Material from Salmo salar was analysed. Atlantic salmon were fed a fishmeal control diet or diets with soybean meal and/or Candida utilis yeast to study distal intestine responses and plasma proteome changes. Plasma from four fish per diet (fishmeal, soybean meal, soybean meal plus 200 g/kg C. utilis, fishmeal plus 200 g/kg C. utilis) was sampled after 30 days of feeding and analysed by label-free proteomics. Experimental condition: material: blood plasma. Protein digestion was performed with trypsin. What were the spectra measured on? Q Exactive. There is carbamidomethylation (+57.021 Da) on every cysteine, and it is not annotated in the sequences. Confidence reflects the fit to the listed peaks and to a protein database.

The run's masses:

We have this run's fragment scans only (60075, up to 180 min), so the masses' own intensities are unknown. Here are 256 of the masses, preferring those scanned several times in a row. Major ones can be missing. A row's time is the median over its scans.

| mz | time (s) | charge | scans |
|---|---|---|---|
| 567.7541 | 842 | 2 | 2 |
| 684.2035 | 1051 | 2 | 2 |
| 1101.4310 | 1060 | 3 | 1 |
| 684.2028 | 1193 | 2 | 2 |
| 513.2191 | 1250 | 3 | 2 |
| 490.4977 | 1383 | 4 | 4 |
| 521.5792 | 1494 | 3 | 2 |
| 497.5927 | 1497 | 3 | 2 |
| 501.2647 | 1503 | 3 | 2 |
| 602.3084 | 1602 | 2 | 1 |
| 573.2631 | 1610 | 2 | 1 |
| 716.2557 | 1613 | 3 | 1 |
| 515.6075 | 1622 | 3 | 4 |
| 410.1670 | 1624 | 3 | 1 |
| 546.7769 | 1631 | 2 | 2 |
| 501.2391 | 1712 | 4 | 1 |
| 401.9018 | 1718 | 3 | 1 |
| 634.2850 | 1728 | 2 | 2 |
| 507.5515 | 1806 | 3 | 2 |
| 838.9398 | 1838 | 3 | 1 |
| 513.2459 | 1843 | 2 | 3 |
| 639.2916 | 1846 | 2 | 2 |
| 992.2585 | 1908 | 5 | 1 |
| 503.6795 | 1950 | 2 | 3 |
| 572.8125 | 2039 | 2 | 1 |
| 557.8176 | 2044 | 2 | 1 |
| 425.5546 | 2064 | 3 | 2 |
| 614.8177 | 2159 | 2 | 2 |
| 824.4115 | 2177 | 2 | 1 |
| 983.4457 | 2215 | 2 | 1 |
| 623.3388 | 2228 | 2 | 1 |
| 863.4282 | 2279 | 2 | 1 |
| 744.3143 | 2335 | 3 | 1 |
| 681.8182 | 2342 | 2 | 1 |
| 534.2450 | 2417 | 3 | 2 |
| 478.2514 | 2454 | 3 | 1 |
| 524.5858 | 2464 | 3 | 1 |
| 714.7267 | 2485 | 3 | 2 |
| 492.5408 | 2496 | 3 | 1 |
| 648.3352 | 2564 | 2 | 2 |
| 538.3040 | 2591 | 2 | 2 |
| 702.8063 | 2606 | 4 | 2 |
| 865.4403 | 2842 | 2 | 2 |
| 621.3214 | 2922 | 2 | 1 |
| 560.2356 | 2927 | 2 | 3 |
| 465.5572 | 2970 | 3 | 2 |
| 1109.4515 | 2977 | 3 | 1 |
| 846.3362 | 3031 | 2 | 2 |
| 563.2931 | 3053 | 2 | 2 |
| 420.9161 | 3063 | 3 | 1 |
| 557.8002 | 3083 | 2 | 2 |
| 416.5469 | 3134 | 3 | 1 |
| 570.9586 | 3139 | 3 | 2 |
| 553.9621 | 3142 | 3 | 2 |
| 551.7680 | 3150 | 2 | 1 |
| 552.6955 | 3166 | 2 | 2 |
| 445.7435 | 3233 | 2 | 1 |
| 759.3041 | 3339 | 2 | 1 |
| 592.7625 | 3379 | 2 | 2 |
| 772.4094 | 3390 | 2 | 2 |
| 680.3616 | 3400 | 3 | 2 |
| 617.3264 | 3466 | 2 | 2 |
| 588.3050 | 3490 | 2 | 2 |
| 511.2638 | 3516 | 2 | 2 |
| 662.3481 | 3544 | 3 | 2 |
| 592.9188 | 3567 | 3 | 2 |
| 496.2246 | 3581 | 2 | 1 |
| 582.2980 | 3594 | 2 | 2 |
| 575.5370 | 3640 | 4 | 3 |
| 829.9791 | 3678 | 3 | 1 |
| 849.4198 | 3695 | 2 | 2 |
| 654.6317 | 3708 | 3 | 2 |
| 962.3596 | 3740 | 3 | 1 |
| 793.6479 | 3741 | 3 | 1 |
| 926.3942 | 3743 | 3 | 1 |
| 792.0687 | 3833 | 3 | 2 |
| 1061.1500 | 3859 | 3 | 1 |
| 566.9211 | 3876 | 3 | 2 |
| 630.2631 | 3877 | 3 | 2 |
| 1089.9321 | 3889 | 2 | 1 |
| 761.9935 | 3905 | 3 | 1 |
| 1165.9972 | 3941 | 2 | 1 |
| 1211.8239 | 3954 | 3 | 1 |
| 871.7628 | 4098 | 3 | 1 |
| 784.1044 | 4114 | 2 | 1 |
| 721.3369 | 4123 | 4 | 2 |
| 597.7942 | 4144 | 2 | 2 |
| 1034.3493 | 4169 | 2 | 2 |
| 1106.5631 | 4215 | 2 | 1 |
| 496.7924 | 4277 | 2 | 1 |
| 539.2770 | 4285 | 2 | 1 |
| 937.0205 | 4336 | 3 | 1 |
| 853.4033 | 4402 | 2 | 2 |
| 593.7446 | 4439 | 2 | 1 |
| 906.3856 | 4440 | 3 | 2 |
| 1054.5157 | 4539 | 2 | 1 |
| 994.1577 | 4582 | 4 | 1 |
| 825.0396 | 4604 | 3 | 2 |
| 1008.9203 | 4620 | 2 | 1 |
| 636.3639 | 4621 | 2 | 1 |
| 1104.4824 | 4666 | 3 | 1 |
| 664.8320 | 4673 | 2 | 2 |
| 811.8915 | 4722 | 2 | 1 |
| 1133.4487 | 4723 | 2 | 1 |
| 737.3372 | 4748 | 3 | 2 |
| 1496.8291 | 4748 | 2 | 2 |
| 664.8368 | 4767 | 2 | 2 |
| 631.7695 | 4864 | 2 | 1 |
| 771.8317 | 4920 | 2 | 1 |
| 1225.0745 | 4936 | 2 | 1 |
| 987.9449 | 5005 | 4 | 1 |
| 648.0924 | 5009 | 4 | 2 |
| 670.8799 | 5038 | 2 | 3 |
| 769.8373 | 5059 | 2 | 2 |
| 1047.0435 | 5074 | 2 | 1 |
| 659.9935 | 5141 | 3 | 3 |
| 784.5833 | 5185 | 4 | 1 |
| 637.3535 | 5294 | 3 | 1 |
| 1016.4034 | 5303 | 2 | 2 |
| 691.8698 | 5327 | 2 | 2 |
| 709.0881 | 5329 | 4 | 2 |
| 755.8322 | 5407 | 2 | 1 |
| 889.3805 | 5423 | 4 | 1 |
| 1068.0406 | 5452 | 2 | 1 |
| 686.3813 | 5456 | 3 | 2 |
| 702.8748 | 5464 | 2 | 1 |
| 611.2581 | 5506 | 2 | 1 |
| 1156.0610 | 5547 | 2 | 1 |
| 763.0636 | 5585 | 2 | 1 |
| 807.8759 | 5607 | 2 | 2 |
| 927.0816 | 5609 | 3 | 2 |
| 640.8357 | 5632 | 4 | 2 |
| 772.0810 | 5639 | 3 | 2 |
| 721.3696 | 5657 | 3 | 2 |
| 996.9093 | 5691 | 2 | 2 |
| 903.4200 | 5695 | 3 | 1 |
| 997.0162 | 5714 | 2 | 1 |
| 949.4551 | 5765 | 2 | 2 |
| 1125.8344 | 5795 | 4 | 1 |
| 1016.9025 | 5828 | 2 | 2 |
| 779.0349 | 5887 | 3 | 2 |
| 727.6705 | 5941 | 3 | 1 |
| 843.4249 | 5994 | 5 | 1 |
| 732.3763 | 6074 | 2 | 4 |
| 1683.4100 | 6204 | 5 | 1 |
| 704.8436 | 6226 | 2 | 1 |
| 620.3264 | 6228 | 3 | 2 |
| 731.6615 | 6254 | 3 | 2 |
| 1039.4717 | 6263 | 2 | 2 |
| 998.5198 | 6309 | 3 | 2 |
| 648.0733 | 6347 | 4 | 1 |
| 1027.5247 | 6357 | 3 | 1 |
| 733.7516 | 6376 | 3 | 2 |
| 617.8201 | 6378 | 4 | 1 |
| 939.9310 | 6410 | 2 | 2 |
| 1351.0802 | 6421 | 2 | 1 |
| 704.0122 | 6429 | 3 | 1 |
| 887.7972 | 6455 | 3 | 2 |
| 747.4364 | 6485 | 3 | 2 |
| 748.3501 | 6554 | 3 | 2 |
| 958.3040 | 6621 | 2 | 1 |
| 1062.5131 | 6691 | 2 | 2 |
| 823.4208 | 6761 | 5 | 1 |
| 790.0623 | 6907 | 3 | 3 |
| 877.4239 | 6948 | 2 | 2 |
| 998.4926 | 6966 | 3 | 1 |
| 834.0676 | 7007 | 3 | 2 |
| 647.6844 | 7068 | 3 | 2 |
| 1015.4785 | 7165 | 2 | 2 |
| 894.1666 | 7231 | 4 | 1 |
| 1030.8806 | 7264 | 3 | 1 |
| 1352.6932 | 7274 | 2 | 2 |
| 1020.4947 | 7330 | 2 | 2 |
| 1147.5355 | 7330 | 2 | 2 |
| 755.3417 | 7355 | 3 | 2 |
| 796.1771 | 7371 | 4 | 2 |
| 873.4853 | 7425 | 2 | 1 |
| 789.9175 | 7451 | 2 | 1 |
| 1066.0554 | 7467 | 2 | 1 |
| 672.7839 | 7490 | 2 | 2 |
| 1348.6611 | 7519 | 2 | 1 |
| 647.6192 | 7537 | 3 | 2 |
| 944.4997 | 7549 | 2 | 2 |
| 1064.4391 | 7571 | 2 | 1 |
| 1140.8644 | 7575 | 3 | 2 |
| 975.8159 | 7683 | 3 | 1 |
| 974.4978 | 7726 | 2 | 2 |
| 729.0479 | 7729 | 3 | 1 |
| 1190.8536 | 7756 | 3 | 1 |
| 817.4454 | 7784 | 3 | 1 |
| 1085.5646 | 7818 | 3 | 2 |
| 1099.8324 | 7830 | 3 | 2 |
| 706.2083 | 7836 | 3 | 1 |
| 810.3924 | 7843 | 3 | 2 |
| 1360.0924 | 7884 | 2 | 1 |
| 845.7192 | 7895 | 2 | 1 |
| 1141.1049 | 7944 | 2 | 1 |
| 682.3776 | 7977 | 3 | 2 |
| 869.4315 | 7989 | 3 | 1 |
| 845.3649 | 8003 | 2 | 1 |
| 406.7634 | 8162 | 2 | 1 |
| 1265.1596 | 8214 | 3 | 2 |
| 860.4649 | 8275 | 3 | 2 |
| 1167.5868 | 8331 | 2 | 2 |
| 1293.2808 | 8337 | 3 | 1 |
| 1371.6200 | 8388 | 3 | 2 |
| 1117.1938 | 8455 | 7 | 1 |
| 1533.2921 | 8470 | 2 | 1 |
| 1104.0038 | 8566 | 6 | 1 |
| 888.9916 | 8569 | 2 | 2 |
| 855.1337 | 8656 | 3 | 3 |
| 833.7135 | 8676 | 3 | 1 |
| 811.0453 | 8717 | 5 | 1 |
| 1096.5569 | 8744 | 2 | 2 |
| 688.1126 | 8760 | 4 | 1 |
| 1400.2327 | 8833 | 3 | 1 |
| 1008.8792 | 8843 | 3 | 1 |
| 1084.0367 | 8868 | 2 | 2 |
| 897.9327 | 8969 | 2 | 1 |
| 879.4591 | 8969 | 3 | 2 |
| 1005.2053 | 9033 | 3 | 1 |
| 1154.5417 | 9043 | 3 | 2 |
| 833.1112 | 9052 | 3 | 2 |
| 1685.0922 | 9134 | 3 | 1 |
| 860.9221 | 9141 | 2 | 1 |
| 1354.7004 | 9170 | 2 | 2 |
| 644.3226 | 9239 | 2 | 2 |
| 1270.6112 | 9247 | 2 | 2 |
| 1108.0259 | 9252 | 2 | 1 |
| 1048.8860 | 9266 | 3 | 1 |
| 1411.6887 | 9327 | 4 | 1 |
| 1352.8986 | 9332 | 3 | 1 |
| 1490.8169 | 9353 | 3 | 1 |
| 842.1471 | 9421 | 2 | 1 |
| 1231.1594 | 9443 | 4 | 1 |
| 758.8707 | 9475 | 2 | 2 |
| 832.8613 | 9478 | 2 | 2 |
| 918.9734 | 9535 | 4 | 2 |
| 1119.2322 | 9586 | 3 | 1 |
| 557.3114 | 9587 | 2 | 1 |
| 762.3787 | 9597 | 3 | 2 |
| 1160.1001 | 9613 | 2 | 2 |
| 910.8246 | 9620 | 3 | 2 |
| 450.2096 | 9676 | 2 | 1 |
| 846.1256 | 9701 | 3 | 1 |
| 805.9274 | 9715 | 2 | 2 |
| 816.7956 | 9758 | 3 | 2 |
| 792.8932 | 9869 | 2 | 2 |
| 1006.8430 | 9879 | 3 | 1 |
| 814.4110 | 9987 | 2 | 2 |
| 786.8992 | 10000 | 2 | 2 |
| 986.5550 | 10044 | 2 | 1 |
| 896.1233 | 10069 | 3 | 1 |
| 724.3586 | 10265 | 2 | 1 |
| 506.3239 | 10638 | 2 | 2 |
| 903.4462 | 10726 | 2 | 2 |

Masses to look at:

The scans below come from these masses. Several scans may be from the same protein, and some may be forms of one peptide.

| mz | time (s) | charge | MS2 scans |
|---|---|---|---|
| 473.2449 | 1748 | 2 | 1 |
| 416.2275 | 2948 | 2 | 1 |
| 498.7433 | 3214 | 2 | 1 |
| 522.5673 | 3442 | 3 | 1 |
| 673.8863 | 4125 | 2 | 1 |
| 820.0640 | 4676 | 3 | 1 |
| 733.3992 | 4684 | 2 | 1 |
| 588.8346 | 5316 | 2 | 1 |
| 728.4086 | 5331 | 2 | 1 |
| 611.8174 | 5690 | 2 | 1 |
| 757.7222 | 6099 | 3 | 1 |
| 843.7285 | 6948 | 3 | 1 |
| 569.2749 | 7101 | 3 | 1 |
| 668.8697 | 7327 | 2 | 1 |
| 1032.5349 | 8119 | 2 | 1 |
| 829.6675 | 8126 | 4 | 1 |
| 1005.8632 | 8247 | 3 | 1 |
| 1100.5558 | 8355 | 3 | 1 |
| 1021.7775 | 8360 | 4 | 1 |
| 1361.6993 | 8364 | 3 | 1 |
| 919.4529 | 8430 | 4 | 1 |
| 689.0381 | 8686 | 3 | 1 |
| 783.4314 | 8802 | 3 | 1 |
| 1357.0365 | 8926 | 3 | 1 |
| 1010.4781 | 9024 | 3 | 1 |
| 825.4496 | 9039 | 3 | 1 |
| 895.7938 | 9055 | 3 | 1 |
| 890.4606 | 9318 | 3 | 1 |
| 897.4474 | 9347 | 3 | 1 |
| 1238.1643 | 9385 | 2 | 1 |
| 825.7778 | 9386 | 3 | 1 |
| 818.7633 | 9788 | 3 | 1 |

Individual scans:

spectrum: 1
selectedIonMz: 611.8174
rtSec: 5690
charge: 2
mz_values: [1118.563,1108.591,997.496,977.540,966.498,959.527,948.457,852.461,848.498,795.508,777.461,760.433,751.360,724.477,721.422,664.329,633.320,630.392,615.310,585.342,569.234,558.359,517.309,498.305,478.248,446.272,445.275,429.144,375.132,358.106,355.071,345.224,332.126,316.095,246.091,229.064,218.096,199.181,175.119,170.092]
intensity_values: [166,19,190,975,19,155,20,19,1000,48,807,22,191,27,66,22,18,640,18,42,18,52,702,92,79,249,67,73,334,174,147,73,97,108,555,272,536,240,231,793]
First choice: NMEAFLATVAR
Confidence in the match: 0.99
Protein: Apolipoprotein B-100 (apoba, A0A1S3SQ44)
Marked peaks: 848.50 (y8); 977.54 (y9); 777.46 (y7); 517.31 (y5); 630.39 (y6); 246.09 (b2); 218.10 (a2); 375.13 (b3); 229.06 (b2-NH3); 446.27 (y4); 175.12 (y1); 358.11 (b3-NH3); 959.53 (y9-H2O); 332.13 (internal MEA); 345.22 (y3); 429.14 (b4-NH3); 760.43 (y7-NH3); 1108.59 (y10)
Probable second peptide in the scan: ILFVSWTTEK/2 at m/z 612.34, with 478.25 (y4); 664.33 (y5); 751.36 (y6); 997.50 (y8)

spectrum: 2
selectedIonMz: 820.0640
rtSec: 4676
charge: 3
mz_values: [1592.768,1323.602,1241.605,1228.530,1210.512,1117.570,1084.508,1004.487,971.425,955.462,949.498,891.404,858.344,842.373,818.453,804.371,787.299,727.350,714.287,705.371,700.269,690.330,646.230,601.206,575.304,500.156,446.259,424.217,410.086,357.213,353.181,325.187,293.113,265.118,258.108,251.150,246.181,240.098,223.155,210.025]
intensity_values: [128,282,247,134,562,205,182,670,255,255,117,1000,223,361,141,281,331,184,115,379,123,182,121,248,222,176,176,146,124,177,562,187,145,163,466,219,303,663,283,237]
First choice: EQLASVTHSCDLLLSNDEAEVK
Confidence in the match: 0.99
Protein: Apolipoprotein B-100 (apoba, A0A1S3SQ44)
Marked peaks: 891.40 (y8); 1004.49 (y9); 240.10 (b2-H2O); 1210.51 (b11-H2O); 353.18 (b3-H2O); 258.11 (b2); 246.18 (y2); 1323.60 (b12-H2O); 804.37 (y7); 575.30 (y5); 1117.57 (y10); 690.33 (y6); 357.21 (y3-H2O); 446.26 (y4); 500.16 (internal HSCD); 424.22 (b4-H2O); 1228.53 (b11)

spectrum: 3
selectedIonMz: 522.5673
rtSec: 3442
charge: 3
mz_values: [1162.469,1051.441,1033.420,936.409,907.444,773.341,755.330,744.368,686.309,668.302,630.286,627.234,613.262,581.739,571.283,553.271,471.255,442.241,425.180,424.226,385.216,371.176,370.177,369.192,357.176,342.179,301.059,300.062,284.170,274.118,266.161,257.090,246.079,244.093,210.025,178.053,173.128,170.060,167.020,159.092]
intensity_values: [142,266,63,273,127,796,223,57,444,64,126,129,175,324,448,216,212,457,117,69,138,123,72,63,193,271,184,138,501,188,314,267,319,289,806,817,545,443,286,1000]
First choice: WSIQDYSDEGTHK
Confidence in the match: 0.99
Protein: Apolipoprotein B-100 (apoba, A0A1S3SQ44)
Marked peaks: 159.09 (W immonium); 773.34 (y7); 284.17 (y2); 442.24 (y4); 571.28 (y5); 686.31 (y6); 581.74 (y10-NH3^2); 266.16 (y2-H2O); 244.09 (internal QD); 936.41 (y8); 1051.44 (y9); 755.33 (y7-H2O); 553.27 (y5-H2O); 357.18 (internal IQD); 274.12 (b2); 613.26 (b5-NH3); 1162.47 (y10-NH3); 385.22 (y3); 630.29 (b5); 425.18 (internal EGTH); 424.23 (y4-H2O); 668.30 (y6-H2O); 369.19 (b3-H2O); 1033.42 (y9-H2O)

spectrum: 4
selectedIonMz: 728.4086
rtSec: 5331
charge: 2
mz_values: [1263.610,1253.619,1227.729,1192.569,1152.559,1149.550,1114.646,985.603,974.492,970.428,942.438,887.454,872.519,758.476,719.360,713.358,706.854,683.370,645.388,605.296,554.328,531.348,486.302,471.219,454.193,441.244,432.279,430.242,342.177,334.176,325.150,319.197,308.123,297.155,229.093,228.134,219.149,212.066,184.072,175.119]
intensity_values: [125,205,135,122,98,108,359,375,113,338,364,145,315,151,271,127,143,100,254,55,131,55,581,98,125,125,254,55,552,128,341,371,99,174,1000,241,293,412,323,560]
First choice: NNLELNINVITAK
Confidence in the match: 0.99
Protein: Apolipoprotein B-100 (apoba, A0A1S3SQ44)
Marked peaks: 229.09 (b2); 342.18 (b3); 212.07 (b2-NH3); 985.60 (y9); 319.20 (y3); 1114.65 (y10); 325.15 (b3-NH3); 872.52 (y8); 432.28 (y4); 645.39 (y6); 228.13 (internal NL); 758.48 (y7); 1227.73 (y11); 454.19 (b4-NH3); 441.24 (internal NINV); 471.22 (b4); 531.35 (y5)

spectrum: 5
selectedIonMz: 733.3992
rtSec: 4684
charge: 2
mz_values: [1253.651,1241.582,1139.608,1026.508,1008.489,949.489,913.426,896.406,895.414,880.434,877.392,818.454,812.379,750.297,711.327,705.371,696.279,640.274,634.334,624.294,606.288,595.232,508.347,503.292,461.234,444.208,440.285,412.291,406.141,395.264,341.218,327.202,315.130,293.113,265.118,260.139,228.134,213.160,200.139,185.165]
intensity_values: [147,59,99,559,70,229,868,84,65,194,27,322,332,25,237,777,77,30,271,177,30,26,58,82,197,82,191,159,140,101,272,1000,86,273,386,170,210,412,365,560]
First choice: LVNLLTTSYNEAK
Confidence in the match: 0.99
Protein: Apolipoprotein B-100 (apoba, A0A1S3SQ44)
Marked peaks: 327.20 (b3); 913.43 (y8); 185.17 (a2); 1026.51 (y9); 213.16 (b2); 200.14 (y2-H2O); 812.38 (y7); 341.22 (internal NLL); 711.33 (y6); 228.13 (internal NL); 461.23 (y4); 440.29 (b4); 624.29 (y5); 412.29 (a4); 315.13 (internal NEA); 896.41 (y8-NH3); 444.21 (y4-NH3); 1008.49 (y9-H2O); 895.41 (y8-H2O); 606.29 (y5-H2O)

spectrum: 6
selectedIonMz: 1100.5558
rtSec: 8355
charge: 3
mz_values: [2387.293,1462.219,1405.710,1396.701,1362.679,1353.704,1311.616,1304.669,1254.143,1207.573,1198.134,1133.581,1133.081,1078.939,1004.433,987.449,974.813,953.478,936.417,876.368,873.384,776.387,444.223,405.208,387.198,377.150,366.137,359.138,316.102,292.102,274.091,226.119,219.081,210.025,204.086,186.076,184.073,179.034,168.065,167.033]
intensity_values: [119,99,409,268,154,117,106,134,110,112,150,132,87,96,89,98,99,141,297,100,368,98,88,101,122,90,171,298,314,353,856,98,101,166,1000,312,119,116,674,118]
First choice: MSGTISN[+0.9840]TLEFLVRPFEIVLDCKNEGNSK
Confidence in the match: 0.50
Runners-up: MSGTISNTLEFLVRPFEIVLDCKNEGNSK with an M+1 precursor 0.40
Either deamidation, or the instrument picked a heavier isotope.
Protein: Apolipoprotein B-100 (apoba, A0A1S3SQ44)
Marked peaks, taking the likeliest candidate: 1405.71 (y24^2); 359.14 (b4-H2O); 936.42 (y8); 1396.70 (y24-H2O^2); 953.48 (y16^2); 1304.67 (y22^2); 1133.58 (y19^2 isotope); 387.20 (y4-H2O); 1254.14 (y21^2); 405.21 (y4); 219.08 (b2); 1462.22 (y25^2); 776.39 (y7); 377.15 (b4); 1133.08 (y19^2)

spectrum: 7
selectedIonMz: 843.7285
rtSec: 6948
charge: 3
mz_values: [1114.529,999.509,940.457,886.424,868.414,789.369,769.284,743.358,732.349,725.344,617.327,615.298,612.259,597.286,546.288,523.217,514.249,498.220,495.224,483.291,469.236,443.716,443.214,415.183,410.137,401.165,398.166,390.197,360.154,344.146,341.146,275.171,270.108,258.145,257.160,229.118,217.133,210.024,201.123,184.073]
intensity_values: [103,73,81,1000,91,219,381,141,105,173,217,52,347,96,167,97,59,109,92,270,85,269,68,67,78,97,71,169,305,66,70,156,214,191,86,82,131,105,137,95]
First choice: VDIDATQPFDYM[+15.9949]DLPGDAGVDQK with an M+3 precursor
Confidence in the match: 0.85
Runners-up: none of these 0.15
Protein: Apolipoprotein B-100 (apoba, A0A1S3SQ44)
Marked peaks: 886.42 (y9); 360.15 (internal PFD); 443.72 (y9^2); 789.37 (y8); 617.33 (y6); 270.11 (internal PGD); 258.15 (y2-NH3); 725.34 (b7-H2O); 390.20 (y3); 546.29 (y5); 275.17 (y2); 743.36 (b7); 201.12 (internal DI-CO); 732.35 (y7); 1114.53 (y11); 523.22 (internal PFDY); 597.29 (b6-H2O); 868.41 (y9-H2O); 257.16 (y2-H2O); 229.12 (internal DI); 999.51 (y10); 398.17 (internal PGDAG); 341.15 (internal PGDA); 443.21 (b4); 415.18 (internal DIDA); 344.15 (internal DID); 514.25 (b5); 615.30 (b6)

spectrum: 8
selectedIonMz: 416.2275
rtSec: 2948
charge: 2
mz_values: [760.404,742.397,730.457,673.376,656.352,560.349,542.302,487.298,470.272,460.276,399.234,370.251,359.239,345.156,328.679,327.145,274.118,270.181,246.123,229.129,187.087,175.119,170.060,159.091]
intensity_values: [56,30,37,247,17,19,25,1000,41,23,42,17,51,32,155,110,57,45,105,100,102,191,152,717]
First choice: ASWAGLAR
Confidence in the match: 0.99
Protein: Apolipoprotein B-100 (apoba, A0A1S3SQ44)
Marked peaks: 487.30 (y5); 159.09 (W immonium); 673.38 (y6); 175.12 (y1); 328.68 (y6-NH3^2); 327.15 (b3-H2O); 246.12 (internal SW-CO); 229.13 (y2-NH3); 274.12 (internal SW); 760.40 (y7); 359.24 (y3); 399.23 (y4-NH3); 470.27 (y5-NH3); 345.16 (b3); 742.40 (y7-H2O); 656.35 (y6-NH3)

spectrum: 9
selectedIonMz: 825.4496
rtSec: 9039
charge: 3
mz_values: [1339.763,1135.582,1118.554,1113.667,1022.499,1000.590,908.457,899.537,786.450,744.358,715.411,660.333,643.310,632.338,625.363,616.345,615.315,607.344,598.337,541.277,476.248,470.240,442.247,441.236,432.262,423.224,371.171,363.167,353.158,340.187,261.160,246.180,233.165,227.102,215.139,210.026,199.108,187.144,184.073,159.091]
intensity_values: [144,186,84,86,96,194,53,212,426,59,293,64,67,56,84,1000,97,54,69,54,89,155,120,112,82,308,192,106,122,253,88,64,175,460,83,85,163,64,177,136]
First choice: LFENGVTFNIPELTLAVPSWVK
Confidence in the match: 0.99
Protein: Apolipoprotein B-100 (apoba, A0A1S3SQ44)
Marked peaks: 616.35 (y5); 227.10 (internal PE); 786.45 (y7); 715.41 (y6); 340.19 (internal IPE); 899.54 (y8); 1000.59 (y9); 371.17 (internal PSW); 1135.58 (b10); 233.17 (a2); 199.11 (internal PE-CO); 470.24 (internal VPSW); 1339.76 (y12); 159.09 (W immonium); 353.16 (internal PSW-H2O); 441.24 (internal PELT); 363.17 (internal TFN); 1022.50 (b9); 476.25 (internal TFNI); 261.16 (b2); 1113.67 (y10); 1118.55 (b10-NH3); 215.14 (internal LT); 432.26 (y3); 598.34 (y5-H2O); 643.31 (b6-NH3); 187.14 (internal LT-CO); 246.18 (y2); 660.33 (b6); 744.36 (b7-NH3); 632.34 (a6); 908.46 (b8)

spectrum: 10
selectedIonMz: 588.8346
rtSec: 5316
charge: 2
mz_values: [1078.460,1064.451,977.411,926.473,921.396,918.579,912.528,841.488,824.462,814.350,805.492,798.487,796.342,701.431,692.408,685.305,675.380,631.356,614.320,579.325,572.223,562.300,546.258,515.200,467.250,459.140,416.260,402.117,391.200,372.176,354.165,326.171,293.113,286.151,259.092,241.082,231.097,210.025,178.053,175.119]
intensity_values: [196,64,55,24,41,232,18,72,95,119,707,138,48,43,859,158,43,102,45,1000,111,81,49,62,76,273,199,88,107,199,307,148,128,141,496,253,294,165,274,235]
First choice: EEILIYLQR
Confidence in the match: 0.99
Protein: Apolipoprotein B-100 (apoba, A0A1S3SQ44)
Marked peaks: 579.33 (y4); 692.41 (y5); 805.49 (y6); 259.09 (b2); 354.17 (b3-H2O); 231.10 (a2); 241.08 (b2-H2O); 175.12 (y1); 918.58 (y7); 416.26 (y3); 372.18 (b3); 286.15 (y2-NH3); 562.30 (y4-NH3); 467.25 (b4-H2O); 675.38 (y5-NH3)

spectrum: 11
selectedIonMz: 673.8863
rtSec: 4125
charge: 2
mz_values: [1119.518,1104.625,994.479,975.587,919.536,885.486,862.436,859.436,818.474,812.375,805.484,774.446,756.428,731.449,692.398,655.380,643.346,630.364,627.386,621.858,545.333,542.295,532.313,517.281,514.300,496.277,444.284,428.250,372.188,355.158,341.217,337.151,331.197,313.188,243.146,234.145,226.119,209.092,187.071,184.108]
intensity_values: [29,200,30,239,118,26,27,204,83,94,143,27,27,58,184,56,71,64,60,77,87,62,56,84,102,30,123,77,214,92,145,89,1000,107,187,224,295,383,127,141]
First choice: NKEGLIFTLPSK
Confidence in the match: 0.99
Protein: Apolipoprotein B-100 (apoba, A0A1S3SQ44)
Marked peaks: 331.20 (y3); 226.12 (b2-NH3); 975.59 (y9); 234.15 (y2); 372.19 (b3); 1104.63 (y10); 243.15 (b2); 692.40 (y6); 805.48 (y7); 187.07 (internal EG); 444.28 (y4); 313.19 (y3-H2O); 514.30 (a5); 355.16 (b3-NH3); 545.33 (y5); 428.25 (internal KEGL); 542.30 (b5); 627.39 (a6); 655.38 (b6); 885.49 (b8-H2O)

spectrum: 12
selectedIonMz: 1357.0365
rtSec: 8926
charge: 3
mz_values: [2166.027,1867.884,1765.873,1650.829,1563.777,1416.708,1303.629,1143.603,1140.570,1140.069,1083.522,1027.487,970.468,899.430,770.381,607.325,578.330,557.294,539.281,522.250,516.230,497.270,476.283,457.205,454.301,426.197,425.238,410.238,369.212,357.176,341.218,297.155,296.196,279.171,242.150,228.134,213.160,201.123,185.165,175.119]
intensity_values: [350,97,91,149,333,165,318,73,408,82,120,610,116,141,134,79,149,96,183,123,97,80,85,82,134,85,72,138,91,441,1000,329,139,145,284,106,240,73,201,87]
First choice: LQDISIPAQ[+0.9840]ISVPEFTILSSYTVPAMNIDFEEIKEK with an M+2 precursor
Confidence in the match: 0.30
Runners-up: LQDISIPAQISVPEFTILSSYTVPAMNIDFEEIKEK with an M+3 precursor 0.25; none of these 0.45
Either deamidation, or the instrument picked a heavier isotope.
Protein: Apolipoprotein B-100 (apoba, A0A1S3SQ44), if the peptide is right
Marked peaks, taking the likeliest candidate: 357.18 (b3); 1563.78 (y13); 242.15 (b2); 539.28 (b5-H2O); 1650.83 (y29^2); 557.29 (b5)

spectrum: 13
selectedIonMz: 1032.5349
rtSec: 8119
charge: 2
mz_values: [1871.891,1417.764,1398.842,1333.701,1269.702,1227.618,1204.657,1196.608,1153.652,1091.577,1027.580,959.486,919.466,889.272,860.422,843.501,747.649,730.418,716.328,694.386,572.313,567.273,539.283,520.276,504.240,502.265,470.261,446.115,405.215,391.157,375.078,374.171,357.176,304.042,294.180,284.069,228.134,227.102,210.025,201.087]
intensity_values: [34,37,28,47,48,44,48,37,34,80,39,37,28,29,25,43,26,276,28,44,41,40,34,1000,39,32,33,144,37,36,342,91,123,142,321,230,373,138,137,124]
First choice: LNLENFEITM[+15.9949]LPIPEFK
Confidence in the match: 0.98
Protein: Apolipoprotein B-100 (apoba, A0A1S3SQ44)
Marked peaks: 520.28 (y4); 228.13 (b2); 294.18 (y2); 730.42 (y6); 227.10 (internal PE); 357.18 (internal NLE); 374.17 (internal PEF); 1091.58 (y9); 1204.66 (y10); 1269.70 (y11-CH4SO); 1333.70 (y11); 843.50 (y7); 567.27 (b5-NH3); 1027.58 (y9-CH4SO); 405.22 (y3-H2O); 470.26 (b4); 502.27 (y4-H2O); 860.42 (b7)

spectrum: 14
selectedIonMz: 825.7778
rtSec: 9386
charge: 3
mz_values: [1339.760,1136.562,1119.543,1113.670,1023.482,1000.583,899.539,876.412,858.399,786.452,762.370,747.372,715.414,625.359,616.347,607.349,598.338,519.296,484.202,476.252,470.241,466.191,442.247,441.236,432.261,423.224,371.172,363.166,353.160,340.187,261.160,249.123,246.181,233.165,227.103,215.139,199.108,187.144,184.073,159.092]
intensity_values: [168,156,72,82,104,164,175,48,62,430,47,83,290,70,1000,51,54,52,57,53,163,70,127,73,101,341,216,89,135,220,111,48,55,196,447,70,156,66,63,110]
Relative to scan 9, the neutral mass is about 0.98 Da heavier. The peaks in common include scan 9's y3, y5, y6, y7, y8, y9, y10 and y12. Shifted by that mass: scan 9's b9 to 1023.48, b10 to 1136.56.
First choice: LFEN[+0.9840]GVTFNIPELTLAVPSWVK
Confidence in the match: 0.90
Protein: Apolipoprotein B-100 (apoba, A0A1S3SQ44)
Marked peaks: 616.35 (y5); 227.10 (internal PE); 786.45 (y7); 715.41 (y6); 340.19 (internal IPE); 371.17 (internal PSW); 233.17 (a2); 899.54 (y8); 1339.76 (y12); 1000.58 (y9); 470.24 (internal VPSW); 199.11 (internal PE-CO); 1136.56 (b10); 353.16 (internal PSW-H2O); 261.16 (b2); 159.09 (W immonium); 1023.48 (b9); 432.26 (y3); 363.17 (internal TFN); 1113.67 (y10); 441.24 (internal PELT); 1119.54 (b10-NH3); 215.14 (internal LT); 625.36 (internal PELTLA); 187.14 (internal LT-CO); 246.18 (y2); 598.34 (y5-H2O); 476.25 (internal TFNI); 519.30 (y4); 249.12 (internal TF); 762.37 (b7)

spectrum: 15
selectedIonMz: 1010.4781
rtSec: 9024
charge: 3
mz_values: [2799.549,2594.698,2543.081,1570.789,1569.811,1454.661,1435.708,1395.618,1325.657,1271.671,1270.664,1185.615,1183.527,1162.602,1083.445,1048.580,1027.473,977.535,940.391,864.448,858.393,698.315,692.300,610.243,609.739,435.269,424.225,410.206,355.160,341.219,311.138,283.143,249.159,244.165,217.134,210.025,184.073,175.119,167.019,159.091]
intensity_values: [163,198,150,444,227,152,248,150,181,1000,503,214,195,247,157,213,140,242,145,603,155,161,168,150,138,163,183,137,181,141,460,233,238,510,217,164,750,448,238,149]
First choice: NPDM[+15.9949]HTIDYDLQPFYNAISNLDIFR with an M+1 precursor
Confidence in the match: 0.80
Runners-up: NPDMH[+15.9949]TIDYDLQPFYNAISNLDIFR with an M+1 precursor 0.05; none of these 0.15
The doubt is over which residue is modified.
Protein: Apolipoprotein B-100 (apoba, A0A1S3SQ44)
Marked peaks, taking the likeliest candidate: 864.45 (y7); 175.12 (y1); 1162.60 (y10); 977.54 (y8); 1569.81 (y13); 1048.58 (y9); 1183.53 (b20^2); 424.23 (y7-NH3^2); 435.27 (y3); 1395.62 (b12-CH4SO); 610.24 (b10^2 isotope); 940.39 (b8); 609.74 (b10^2)

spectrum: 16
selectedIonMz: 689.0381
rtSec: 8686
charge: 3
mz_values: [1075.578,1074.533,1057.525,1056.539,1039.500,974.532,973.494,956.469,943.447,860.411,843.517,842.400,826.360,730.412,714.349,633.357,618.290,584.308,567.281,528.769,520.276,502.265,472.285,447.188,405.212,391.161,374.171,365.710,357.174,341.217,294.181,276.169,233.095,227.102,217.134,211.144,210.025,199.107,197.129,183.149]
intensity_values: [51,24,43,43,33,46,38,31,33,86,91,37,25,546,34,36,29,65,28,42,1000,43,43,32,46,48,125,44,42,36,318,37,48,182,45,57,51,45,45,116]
First choice: LNLENFEITM[+15.9949]LPIPEFK with an M+1 precursor
Confidence in the match: 0.90
Protein: Apolipoprotein B-100 (apoba, A0A1S3SQ44)
Marked peaks: 520.28 (y4); 730.41 (y6); 294.18 (y2); 227.10 (internal PE); 374.17 (internal PEF); 183.15 (internal LP-CO); 860.41 (b7); 584.31 (b5); 211.14 (internal LP); 391.16 (internal ENF); 405.21 (y3-H2O); 199.11 (internal PE-CO); 365.71 (y6^2); 1057.53 (b9-NH3); 502.27 (y4-H2O); 1056.54 (b9-H2O); 357.17 (internal NLE); 973.49 (b8); 842.40 (b7-H2O); 276.17 (y2-H2O); 633.36 (y5); 341.22 (b3); 714.35 (b6-NH3); 956.47 (b8-NH3); 567.28 (b5-NH3); 1074.53 (b9)

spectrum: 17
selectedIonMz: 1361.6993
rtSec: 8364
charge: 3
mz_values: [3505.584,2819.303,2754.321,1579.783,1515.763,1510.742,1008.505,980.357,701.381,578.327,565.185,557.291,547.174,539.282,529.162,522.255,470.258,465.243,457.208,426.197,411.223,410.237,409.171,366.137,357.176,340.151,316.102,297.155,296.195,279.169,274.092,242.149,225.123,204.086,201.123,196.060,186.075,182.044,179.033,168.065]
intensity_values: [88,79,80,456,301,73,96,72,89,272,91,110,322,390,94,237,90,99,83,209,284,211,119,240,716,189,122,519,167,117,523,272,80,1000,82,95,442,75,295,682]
First choice: LQDISIPAQISVPEFTILSSYTVPAM[+15.9949]NIDFEEIKEK with an M+1 precursor
Confidence in the match: 0.50
Runners-up: LQDISIPAQ[+0.9840]ISVPEFTILSSYTVPAM[+15.9949]NIDFEEIKEK 0.10; none of these 0.40
Either deamidation, or the instrument picked a heavier isotope.
Protein: Apolipoprotein B-100 (apoba, A0A1S3SQ44), if the peptide is right
Marked peaks, taking the likeliest candidate: 357.18 (b3); 297.16 (internal PAQ); 539.28 (b5-H2O); 1515.76 (y13-CH4SO); 242.15 (b2); 410.24 (internal IPAQ); 340.15 (b3-NH3); 557.29 (b5); 470.26 (b4); 701.38 (internal PEFTIL); 225.12 (b2-NH3)

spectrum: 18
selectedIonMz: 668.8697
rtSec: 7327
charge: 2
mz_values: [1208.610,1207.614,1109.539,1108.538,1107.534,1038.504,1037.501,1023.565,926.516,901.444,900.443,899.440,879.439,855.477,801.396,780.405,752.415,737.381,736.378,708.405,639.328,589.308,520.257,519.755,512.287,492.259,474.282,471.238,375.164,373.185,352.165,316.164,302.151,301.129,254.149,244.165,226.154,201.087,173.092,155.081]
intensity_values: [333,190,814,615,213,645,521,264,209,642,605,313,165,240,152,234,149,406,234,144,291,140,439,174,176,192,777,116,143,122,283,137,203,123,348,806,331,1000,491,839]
First choice: AELPAFGFFIPK
Confidence in the match: 0.99
Protein: Apolipoprotein B-100 (apoba, A0A1S3SQ44)
Marked peaks: 201.09 (b2); 244.17 (y2); 173.09 (a2); 520.26 (internal PAFGF); 226.15 (y2-H2O); 352.17 (internal FGF); 1023.57 (y9); 855.48 (y7); 926.52 (y8); 512.29 (y9^2); 708.41 (y6); 316.16 (internal PAF); 373.19 (internal PAFG)

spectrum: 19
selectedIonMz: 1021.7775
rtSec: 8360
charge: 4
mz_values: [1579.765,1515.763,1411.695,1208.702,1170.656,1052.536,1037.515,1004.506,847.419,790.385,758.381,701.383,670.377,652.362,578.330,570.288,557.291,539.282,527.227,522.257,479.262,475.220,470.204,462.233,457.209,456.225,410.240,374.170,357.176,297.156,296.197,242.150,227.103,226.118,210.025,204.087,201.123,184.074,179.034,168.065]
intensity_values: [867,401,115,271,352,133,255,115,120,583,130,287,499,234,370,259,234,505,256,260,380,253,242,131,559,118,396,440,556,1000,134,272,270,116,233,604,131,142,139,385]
First choice: LQDISIPAQISVPEFTILSSYTVPAM[+15.9949]NIDFEEIKEK with an M+2 precursor
Confidence in the match: 0.50
Runners-up: LQDISIPAQ[+0.9840]ISVPEFTILSSYTVPAM[+15.9949]NIDFEEIKEK with an M+1 precursor 0.05; none of these 0.45
Either deamidation, or the instrument picked a heavier isotope.
Protein: Apolipoprotein B-100 (apoba, A0A1S3SQ44), if the peptide is right
Marked peaks, taking the likeliest candidate: 297.16 (internal PAQ); 1579.77 (y13); 790.39 (y13^2); 357.18 (b3); 539.28 (b5-H2O); 670.38 (b6); 374.17 (internal PEF); 1515.76 (y13-CH4SO); 410.24 (internal IPAQ); 701.38 (internal PEFTIL); 242.15 (b2); 1037.52 (y8); 475.22 (internal PEFT); 652.36 (b6-H2O); 557.29 (b5)

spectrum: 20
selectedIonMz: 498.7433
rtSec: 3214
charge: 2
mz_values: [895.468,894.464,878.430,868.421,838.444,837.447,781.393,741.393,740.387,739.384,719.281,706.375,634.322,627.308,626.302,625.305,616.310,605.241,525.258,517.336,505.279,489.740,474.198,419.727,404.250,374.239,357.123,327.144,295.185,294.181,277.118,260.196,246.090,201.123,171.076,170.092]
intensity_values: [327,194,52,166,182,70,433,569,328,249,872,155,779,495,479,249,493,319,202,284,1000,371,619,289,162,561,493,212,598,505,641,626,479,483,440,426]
First choice: QSFEMNLK
Confidence in the match: 0.99
Protein: Apolipoprotein B-100 (apoba, A0A1S3SQ44)
Marked peaks: 505.28 (y4); 719.28 (b6-H2O); 634.32 (y5); 277.12 (internal FE); 260.20 (y2); 474.20 (b4-H2O); 374.24 (y3); 616.31 (y5-H2O); 246.09 (internal MN); 781.39 (y6); 489.74 (p-H2O^2); 605.24 (b5-H2O); 868.42 (y7)

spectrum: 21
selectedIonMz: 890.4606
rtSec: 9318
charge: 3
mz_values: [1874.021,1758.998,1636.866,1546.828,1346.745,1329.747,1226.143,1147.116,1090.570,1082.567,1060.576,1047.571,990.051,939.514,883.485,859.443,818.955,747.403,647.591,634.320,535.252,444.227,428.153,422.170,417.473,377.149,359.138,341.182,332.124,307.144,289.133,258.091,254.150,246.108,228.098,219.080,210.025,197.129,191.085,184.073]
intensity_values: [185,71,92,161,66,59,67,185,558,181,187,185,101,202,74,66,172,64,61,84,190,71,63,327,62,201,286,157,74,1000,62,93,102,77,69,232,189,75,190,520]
First choice: MSGTISNTLEFLVRPFEIVLDCK
Confidence in the match: 0.90
Protein: Apolipoprotein B-100 (apoba, A0A1S3SQ44)
Marked peaks: 307.14 (y2); 1090.57 (y18^2); 422.17 (y3); 359.14 (b4-H2O); 219.08 (b2); 939.51 (y15^2); 377.15 (b4); 535.25 (y4); 191.09 (a2); 1147.12 (y19^2); 990.05 (y16^2); 258.09 (b3-H2O); 634.32 (y5); 246.11 (internal SGT); 228.10 (internal SGT-H2O); 1226.14 (y21^2); 747.40 (y6); 289.13 (y2-H2O)

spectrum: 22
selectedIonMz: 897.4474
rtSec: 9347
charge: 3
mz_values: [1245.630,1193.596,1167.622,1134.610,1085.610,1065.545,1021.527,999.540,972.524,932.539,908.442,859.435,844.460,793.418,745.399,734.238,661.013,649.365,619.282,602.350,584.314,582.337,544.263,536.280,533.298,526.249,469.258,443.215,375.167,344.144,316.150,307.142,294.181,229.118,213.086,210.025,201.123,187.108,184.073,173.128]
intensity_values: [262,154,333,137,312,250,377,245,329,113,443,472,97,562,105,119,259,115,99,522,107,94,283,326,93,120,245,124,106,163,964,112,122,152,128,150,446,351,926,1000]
First choice: SIDVEVM[+15.9949]YDKVMQLLDGSINQFK with an M+2 precursor
Confidence in the match: 0.45
Runners-up: SIDVEVMYDKVM[+15.9949]QLLDGSINQFK with an M+2 precursor 0.45
The doubt is over which residue is modified.
Protein: Apolipoprotein B-100 (apoba, A0A1S3SQ44)
Marked peaks, taking the likeliest candidate: 173.13 (a2); 316.15 (b3); 793.42 (y7); 201.12 (b2); 908.44 (y8); 1021.53 (y9); 536.28 (y4); 544.26 (b5); 1245.63 (y11-NH3); 344.14 (internal DVE); 229.12 (internal ID); 1134.61 (y10); 443.22 (internal DVEV); 294.18 (y2); 526.25 (b5-H2O); 649.37 (y5)

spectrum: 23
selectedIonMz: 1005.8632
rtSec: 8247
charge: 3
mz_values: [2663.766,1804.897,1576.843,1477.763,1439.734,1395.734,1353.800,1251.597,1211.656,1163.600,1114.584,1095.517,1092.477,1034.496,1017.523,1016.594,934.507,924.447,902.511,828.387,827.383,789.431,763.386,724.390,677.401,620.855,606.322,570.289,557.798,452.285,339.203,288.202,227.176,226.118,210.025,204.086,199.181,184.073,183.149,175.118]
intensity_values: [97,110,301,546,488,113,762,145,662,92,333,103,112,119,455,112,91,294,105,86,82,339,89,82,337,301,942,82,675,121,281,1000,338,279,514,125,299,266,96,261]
First choice: IIAFIDQVREYEVPMPPPEAIFGDLR
Confidence in the match: 0.90
Protein: Apolipoprotein B-100 (apoba, A0A1S3SQ44)
Marked peaks: 288.20 (y2); 606.32 (y11^2); 557.80 (y10^2); 1211.66 (y11); 1477.76 (b12); 1439.73 (y13); 1017.52 (y9); 227.18 (b2); 1114.58 (y10); 1576.84 (b13); 199.18 (a2); 175.12 (y1); 1804.90 (b15)

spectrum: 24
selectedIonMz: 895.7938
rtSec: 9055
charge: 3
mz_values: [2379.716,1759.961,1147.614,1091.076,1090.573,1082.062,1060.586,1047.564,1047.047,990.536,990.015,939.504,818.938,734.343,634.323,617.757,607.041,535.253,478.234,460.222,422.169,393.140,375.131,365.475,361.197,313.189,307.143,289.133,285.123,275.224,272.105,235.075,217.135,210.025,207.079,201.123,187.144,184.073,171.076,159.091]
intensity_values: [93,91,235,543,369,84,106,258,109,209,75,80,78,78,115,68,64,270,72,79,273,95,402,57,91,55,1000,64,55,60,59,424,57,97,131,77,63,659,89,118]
Relative to scan 21, the neutral mass is about 16.00 Da heavier. Shared peaks include that scan's y2, y3, y4, y5, y15^2 and y18^2. Shifted by that mass: scan 21's b2 to 235.08, b4 to 393.14.
First choice: M[+15.9949]SGTISNTLEFLVRPFEIVLDCK
Confidence in the match: 0.90
Protein: Apolipoprotein B-100 (apoba, A0A1S3SQ44)
Marked peaks: 307.14 (y2); 1091.08 (y18^2 isotope); 235.08 (b2); 375.13 (b4-H2O); 1090.57 (y18^2); 422.17 (y3); 535.25 (y4); 207.08 (a2); 634.32 (y5); 1047.05 (y17^2); 393.14 (b4); 171.08 (b2-CH4SO); 1082.06 (y18-NH3^2); 939.50 (y15^2); 201.12 (internal IS); 289.13 (y2-H2O)

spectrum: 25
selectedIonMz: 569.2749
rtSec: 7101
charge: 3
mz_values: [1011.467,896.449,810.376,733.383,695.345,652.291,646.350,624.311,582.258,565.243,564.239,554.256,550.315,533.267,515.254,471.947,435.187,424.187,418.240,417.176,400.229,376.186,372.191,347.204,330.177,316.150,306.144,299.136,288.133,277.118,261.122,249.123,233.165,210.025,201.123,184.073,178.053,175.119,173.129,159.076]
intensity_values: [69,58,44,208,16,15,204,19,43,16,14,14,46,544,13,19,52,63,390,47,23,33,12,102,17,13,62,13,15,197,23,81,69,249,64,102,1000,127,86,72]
First choice: SAFEFLDYSLDATAR
Confidence in the match: 0.99
Protein: Apolipoprotein B-100 (apoba, A0A1S3SQ44)
Marked peaks: 533.27 (y5); 418.24 (y4); 733.38 (y7); 646.35 (y6); 277.12 (internal FE); 175.12 (y1); 347.20 (y3); 173.13 (internal SL-CO); 249.12 (internal FE-CO); 159.08 (b2); 1011.47 (y9); 201.12 (internal SL); 424.19 (internal FEF); 306.14 (b3); 896.45 (y8); 435.19 (b4); 417.18 (b4-H2O); 582.26 (b5); 376.19 (internal FLD); 400.23 (y4-H2O); 330.18 (y3-NH3); 695.35 (b6); 288.13 (b3-H2O); 564.24 (b5-H2O); 554.26 (a5); 515.25 (y5-H2O); 316.15 (internal SLD)

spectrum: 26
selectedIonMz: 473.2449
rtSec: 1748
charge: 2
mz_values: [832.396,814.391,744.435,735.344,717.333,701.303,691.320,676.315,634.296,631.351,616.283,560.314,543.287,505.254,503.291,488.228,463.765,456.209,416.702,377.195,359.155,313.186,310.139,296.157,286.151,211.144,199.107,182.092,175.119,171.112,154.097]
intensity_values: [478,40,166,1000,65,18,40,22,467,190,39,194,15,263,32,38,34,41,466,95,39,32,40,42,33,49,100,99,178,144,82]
First choice: IPTEQMAR
Confidence in the match: 0.99
Protein: Apolipoprotein B-100 (apoba, A0A1S3SQ44)
Marked peaks: 735.34 (y6); 832.40 (y7); 634.30 (y5); 416.70 (y7^2); 505.25 (y4); 175.12 (y1); 171.11 (internal PT-CO); 199.11 (internal PT); 377.20 (y3); 717.33 (y6-H2O); 211.14 (b2); 456.21 (internal PTEQ); 814.39 (y7-H2O); 616.28 (y5-H2O); 359.16 (internal TEQ); 488.23 (y4-NH3)

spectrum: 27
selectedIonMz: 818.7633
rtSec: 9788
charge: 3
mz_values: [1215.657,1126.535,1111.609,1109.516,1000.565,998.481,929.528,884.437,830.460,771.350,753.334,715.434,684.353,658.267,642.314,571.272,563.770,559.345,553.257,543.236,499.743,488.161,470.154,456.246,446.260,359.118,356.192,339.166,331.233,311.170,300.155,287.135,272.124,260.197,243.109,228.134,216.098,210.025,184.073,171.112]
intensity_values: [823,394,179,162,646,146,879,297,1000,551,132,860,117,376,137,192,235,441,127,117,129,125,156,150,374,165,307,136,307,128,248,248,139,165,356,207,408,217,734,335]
First choice: VAEDQDILNQISQAVDGVLDALK
Confidence in the match: 0.99
Protein: Apolipoprotein B-100 (apoba, A0A1S3SQ44)
Marked peaks: 830.46 (y8); 929.53 (y9); 715.43 (y7); 1215.66 (y12); 1000.57 (y10); 771.35 (b7); 559.35 (y5); 216.10 (internal SQ); 1126.54 (b10); 658.27 (b6); 446.26 (y4); 243.11 (internal NQ); 171.11 (b2); 331.23 (y3); 356.19 (internal LNQ); 884.44 (b8); 287.14 (internal SQA); 300.16 (b3); 228.13 (internal LN); 359.12 (internal DQD); 260.20 (y2); 1109.52 (b10-NH3); 456.25 (internal DILN); 998.48 (b9); 272.12 (internal VDG); 753.33 (b7-H2O); 488.16 (internal EDQD); 543.24 (b5)

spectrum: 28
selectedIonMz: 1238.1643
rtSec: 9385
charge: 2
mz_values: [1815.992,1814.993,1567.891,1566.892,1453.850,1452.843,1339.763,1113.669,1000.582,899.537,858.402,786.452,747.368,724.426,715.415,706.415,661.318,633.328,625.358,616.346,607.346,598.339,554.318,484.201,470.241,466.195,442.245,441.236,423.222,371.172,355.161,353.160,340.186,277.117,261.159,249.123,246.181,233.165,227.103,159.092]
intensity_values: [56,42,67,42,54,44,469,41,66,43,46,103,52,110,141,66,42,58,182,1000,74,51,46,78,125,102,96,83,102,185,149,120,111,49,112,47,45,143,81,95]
Same neutral mass as scan 14, at another charge and at about the same time. The peaks in common include that scan's y2, y5, y6, y7, y8, y9, y10 and y12.
First choice: LFEN[+0.9840]GVTFNIPELTLAVPSWVK
Confidence in the match: 0.90
Protein: Apolipoprotein B-100 (apoba, A0A1S3SQ44)
Marked peaks: 616.35 (y5); 1339.76 (y12); 371.17 (internal PSW); 625.36 (internal PELTLA); 233.17 (a2); 715.42 (y6); 470.24 (internal VPSW); 353.16 (internal PSW-H2O); 261.16 (b2); 340.19 (internal IPE); 786.45 (y7); 159.09 (W immonium); 441.24 (internal PELT); 227.10 (internal PE); 1567.89 (y14 isotope); 1000.58 (y9); 633.33 (a6); 1815.99 (y16 isotope); 1453.85 (y13 isotope); 598.34 (y5-H2O); 277.12 (internal FE); 249.12 (internal TF); 554.32 (internal PELTL); 246.18 (y2); 1452.84 (y13); 899.54 (y8); 661.32 (b6); 1566.89 (y14); 1814.99 (y16); 1113.67 (y10)

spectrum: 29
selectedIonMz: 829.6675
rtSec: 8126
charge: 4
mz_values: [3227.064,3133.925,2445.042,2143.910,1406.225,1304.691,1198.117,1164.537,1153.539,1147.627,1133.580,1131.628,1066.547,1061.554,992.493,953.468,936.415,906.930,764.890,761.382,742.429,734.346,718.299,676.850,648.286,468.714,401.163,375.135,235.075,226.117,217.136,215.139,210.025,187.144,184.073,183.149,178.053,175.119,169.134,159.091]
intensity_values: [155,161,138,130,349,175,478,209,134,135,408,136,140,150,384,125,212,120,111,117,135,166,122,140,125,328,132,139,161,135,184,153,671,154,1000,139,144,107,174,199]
First choice: M[+15.9949]SGTISNTLEFLVRPFEIVLDCKNEGNSK with an M+1 precursor
Confidence in the match: 0.60
Runners-up: none of these 0.40
Protein: Apolipoprotein B-100 (apoba, A0A1S3SQ44), if the peptide is right
Marked peaks: 468.71 (y8^2); 936.42 (y8); 1164.54 (y10); 1304.69 (y22^2); 235.08 (b2); 375.14 (b4-H2O); 648.29 (y6); 953.47 (y16^2)

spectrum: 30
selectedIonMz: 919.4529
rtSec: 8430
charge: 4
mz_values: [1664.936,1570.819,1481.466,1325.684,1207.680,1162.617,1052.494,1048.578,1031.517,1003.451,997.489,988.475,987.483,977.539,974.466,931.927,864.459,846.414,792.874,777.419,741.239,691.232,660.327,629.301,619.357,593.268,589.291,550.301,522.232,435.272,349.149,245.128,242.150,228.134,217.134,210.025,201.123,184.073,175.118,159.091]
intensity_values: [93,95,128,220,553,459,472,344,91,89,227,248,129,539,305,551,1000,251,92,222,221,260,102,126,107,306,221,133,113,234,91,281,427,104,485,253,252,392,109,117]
First choice: LQYQKNPDMHTIDYDLQPFYNAISNLDIFR with an M+2 precursor
Confidence in the match: 0.99
Protein: Apolipoprotein B-100 (apoba, A0A1S3SQ44)
Marked peaks: 864.46 (y7); 931.93 (b15^2); 977.54 (y8); 217.13 (internal PF-CO); 1052.49 (b17^2); 1162.62 (y10); 242.15 (b2); 1048.58 (y9); 593.27 (internal PFYNA); 245.13 (internal PF); 201.12 (internal IS); 988.48 (b16^2); 435.27 (y3); 777.42 (y6); 1325.68 (y11); 550.30 (y4); 987.48 (b8); 522.23 (internal PFYN); 175.12 (y1); 228.13 (internal NL); 792.87 (b13^2); 349.15 (internal YNA)

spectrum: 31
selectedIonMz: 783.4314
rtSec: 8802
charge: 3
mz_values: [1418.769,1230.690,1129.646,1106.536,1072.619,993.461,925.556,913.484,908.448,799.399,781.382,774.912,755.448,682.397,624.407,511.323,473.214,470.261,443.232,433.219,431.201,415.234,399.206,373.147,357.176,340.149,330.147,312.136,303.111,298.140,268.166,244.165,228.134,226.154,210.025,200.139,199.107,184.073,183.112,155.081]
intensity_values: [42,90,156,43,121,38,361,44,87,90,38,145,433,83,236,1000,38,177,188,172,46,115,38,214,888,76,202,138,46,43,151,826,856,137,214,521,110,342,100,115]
First choice: NLEIPTM[+15.9949]ISTTGFGIMLPGLPK with an M+2 precursor
Confidence in the match: 0.85
Runners-up: none of these 0.15
Protein: Apolipoprotein B-100 (apoba, A0A1S3SQ44)
Marked peaks: 511.32 (y5); 357.18 (b3); 228.13 (b2); 244.17 (y2); 200.14 (a2); 755.45 (y7); 925.56 (y9); 624.41 (y6); 470.26 (b4); 1129.65 (y11); 268.17 (internal LPG); 226.15 (y2-H2O); 1072.62 (y10); 155.08 (internal PG); 415.23 (internal GIML); 199.11 (internal PT); 1230.69 (y12); 340.15 (b3-NH3); 1418.77 (y14); 399.21 (internal MLPG)

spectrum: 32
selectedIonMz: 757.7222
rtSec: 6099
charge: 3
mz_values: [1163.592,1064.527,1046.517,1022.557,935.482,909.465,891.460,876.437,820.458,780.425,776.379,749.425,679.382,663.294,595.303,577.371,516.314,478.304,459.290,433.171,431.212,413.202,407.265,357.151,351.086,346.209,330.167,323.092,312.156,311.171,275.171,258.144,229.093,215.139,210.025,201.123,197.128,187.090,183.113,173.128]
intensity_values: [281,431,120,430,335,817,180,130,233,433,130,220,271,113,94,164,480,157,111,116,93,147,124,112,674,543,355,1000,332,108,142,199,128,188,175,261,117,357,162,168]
First choice: ISELTSYVNNQIETYGIAQK
Confidence in the match: 0.98
Protein: Apolipoprotein B-100 (apoba, A0A1S3SQ44)
Marked peaks: 909.47 (y8); 346.21 (y3); 516.31 (y5); 780.43 (y7); 1022.56 (y9); 330.17 (b3); 312.16 (b3-H2O); 679.38 (y6); 201.12 (b2); 258.14 (y2-NH3); 215.14 (internal LT); 891.46 (y8-H2O); 173.13 (a2); 183.11 (b2-H2O); 275.17 (y2); 776.38 (b7-H2O); 229.09 (internal NN); 197.13 (internal LT-H2O); 357.15 (internal NNQ); 459.29 (y4); 431.21 (internal SELT)

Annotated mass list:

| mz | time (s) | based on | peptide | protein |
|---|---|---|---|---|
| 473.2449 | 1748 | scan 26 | IPTEQMAR | apoba |
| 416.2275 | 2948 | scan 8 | ASWAGLAR | apoba |
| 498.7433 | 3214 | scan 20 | QSFEMNLK | apoba |
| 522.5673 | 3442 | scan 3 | WSIQDYSDEGTHK | apoba |
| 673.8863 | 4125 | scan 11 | NKEGLIFTLPSK | apoba |
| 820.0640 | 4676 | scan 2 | EQLASVTHSCDLLLSNDEAEVK | apoba |
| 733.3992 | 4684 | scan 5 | LVNLLTTSYNEAK | apoba |
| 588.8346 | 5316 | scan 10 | EEILIYLQR | apoba |
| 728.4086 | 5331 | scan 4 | NNLELNINVITAK | apoba |
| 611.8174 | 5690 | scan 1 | NMEAFLATVAR | apoba |
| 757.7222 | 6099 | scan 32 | ISELTSYVNNQIETYGIAQK | apoba |
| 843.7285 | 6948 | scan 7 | VDIDATQPFDYM[+15.9949]DLPGDAGVDQK with an M+3 precursor | apoba |
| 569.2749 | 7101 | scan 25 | SAFEFLDYSLDATAR | apoba |
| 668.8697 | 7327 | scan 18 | AELPAFGFFIPK | apoba |
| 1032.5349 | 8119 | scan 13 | LNLENFEITM[+15.9949]LPIPEFK | apoba |
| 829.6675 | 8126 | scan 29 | M[+15.9949]SGTISNTLEFLVRPFEIVLDCKNEGNSK with an M+1 precursor (uncertain) | apoba, if the peptide is right |
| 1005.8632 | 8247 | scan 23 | IIAFIDQVREYEVPMPPPEAIFGDLR | apoba |
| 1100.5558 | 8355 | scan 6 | MSGTISN[+0.9840]TLEFLVRPFEIVLDCKNEGNSK (uncertain) | apoba |
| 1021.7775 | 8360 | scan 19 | LQDISIPAQISVPEFTILSSYTVPAM[+15.9949]NIDFEEIKEK with an M+2 precursor (uncertain) | apoba, if the peptide is right |
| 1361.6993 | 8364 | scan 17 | LQDISIPAQISVPEFTILSSYTVPAM[+15.9949]NIDFEEIKEK with an M+1 precursor (only a guess) | apoba, if the peptide is right |
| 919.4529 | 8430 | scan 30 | LQYQKNPDMHTIDYDLQPFYNAISNLDIFR with an M+2 precursor | apoba |
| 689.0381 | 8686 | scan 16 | LNLENFEITM[+15.9949]LPIPEFK with an M+1 precursor | apoba |
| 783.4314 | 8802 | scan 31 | NLEIPTM[+15.9949]ISTTGFGIMLPGLPK with an M+2 precursor | apoba |
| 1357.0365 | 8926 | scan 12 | LQDISIPAQ[+0.9840]ISVPEFTILSSYTVPAMNIDFEEIKEK with an M+2 precursor (only a guess) | apoba, if the peptide is right |
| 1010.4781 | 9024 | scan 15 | NPDM[+15.9949]HTIDYDLQPFYNAISNLDIFR with an M+1 precursor (site uncertain) | apoba |
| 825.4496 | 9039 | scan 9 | LFENGVTFNIPELTLAVPSWVK | apoba |
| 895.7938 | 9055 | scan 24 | M[+15.9949]SGTISNTLEFLVRPFEIVLDCK | apoba |
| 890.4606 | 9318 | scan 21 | MSGTISNTLEFLVRPFEIVLDCK | apoba |
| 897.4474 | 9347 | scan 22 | SIDVEVM[+15.9949]YDKVMQLLDGSINQFK with an M+2 precursor (site uncertain) | apoba |
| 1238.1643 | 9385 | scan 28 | LFEN[+0.9840]GVTFNIPELTLAVPSWVK | apoba |
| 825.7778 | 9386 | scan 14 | LFEN[+0.9840]GVTFNIPELTLAVPSWVK | apoba |
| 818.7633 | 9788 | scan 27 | VAEDQDILNQISQAVDGVLDALK | apoba |

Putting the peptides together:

- Scans 1, 2, 3, 4, 5, 6, 7, 8, 9, 10, 11, 13, 14, 15, 16, 18, 20, 21, 22, 23, 24, 25, 26, 27, 28, 30, 31 and 32: 24 peptides of Apolipoprotein B-100 (apoba, A0A1S3SQ44). These scans cover residues 2252-2259, 2330-2352, 2390-2409, 2477-2485, 2511-2533, 2597-2622, 2652-2668, 2731-2745, 2863-2888, 2961-2989, 3017-3024, 3099-3136, 3146-3158, 3195-3206, 3351-3361, 3537-3559, 3577-3598, 3653-3686 and 3737-3758 of its 4369 residues. Scans 12, 17, 19 and 29 may belong here too.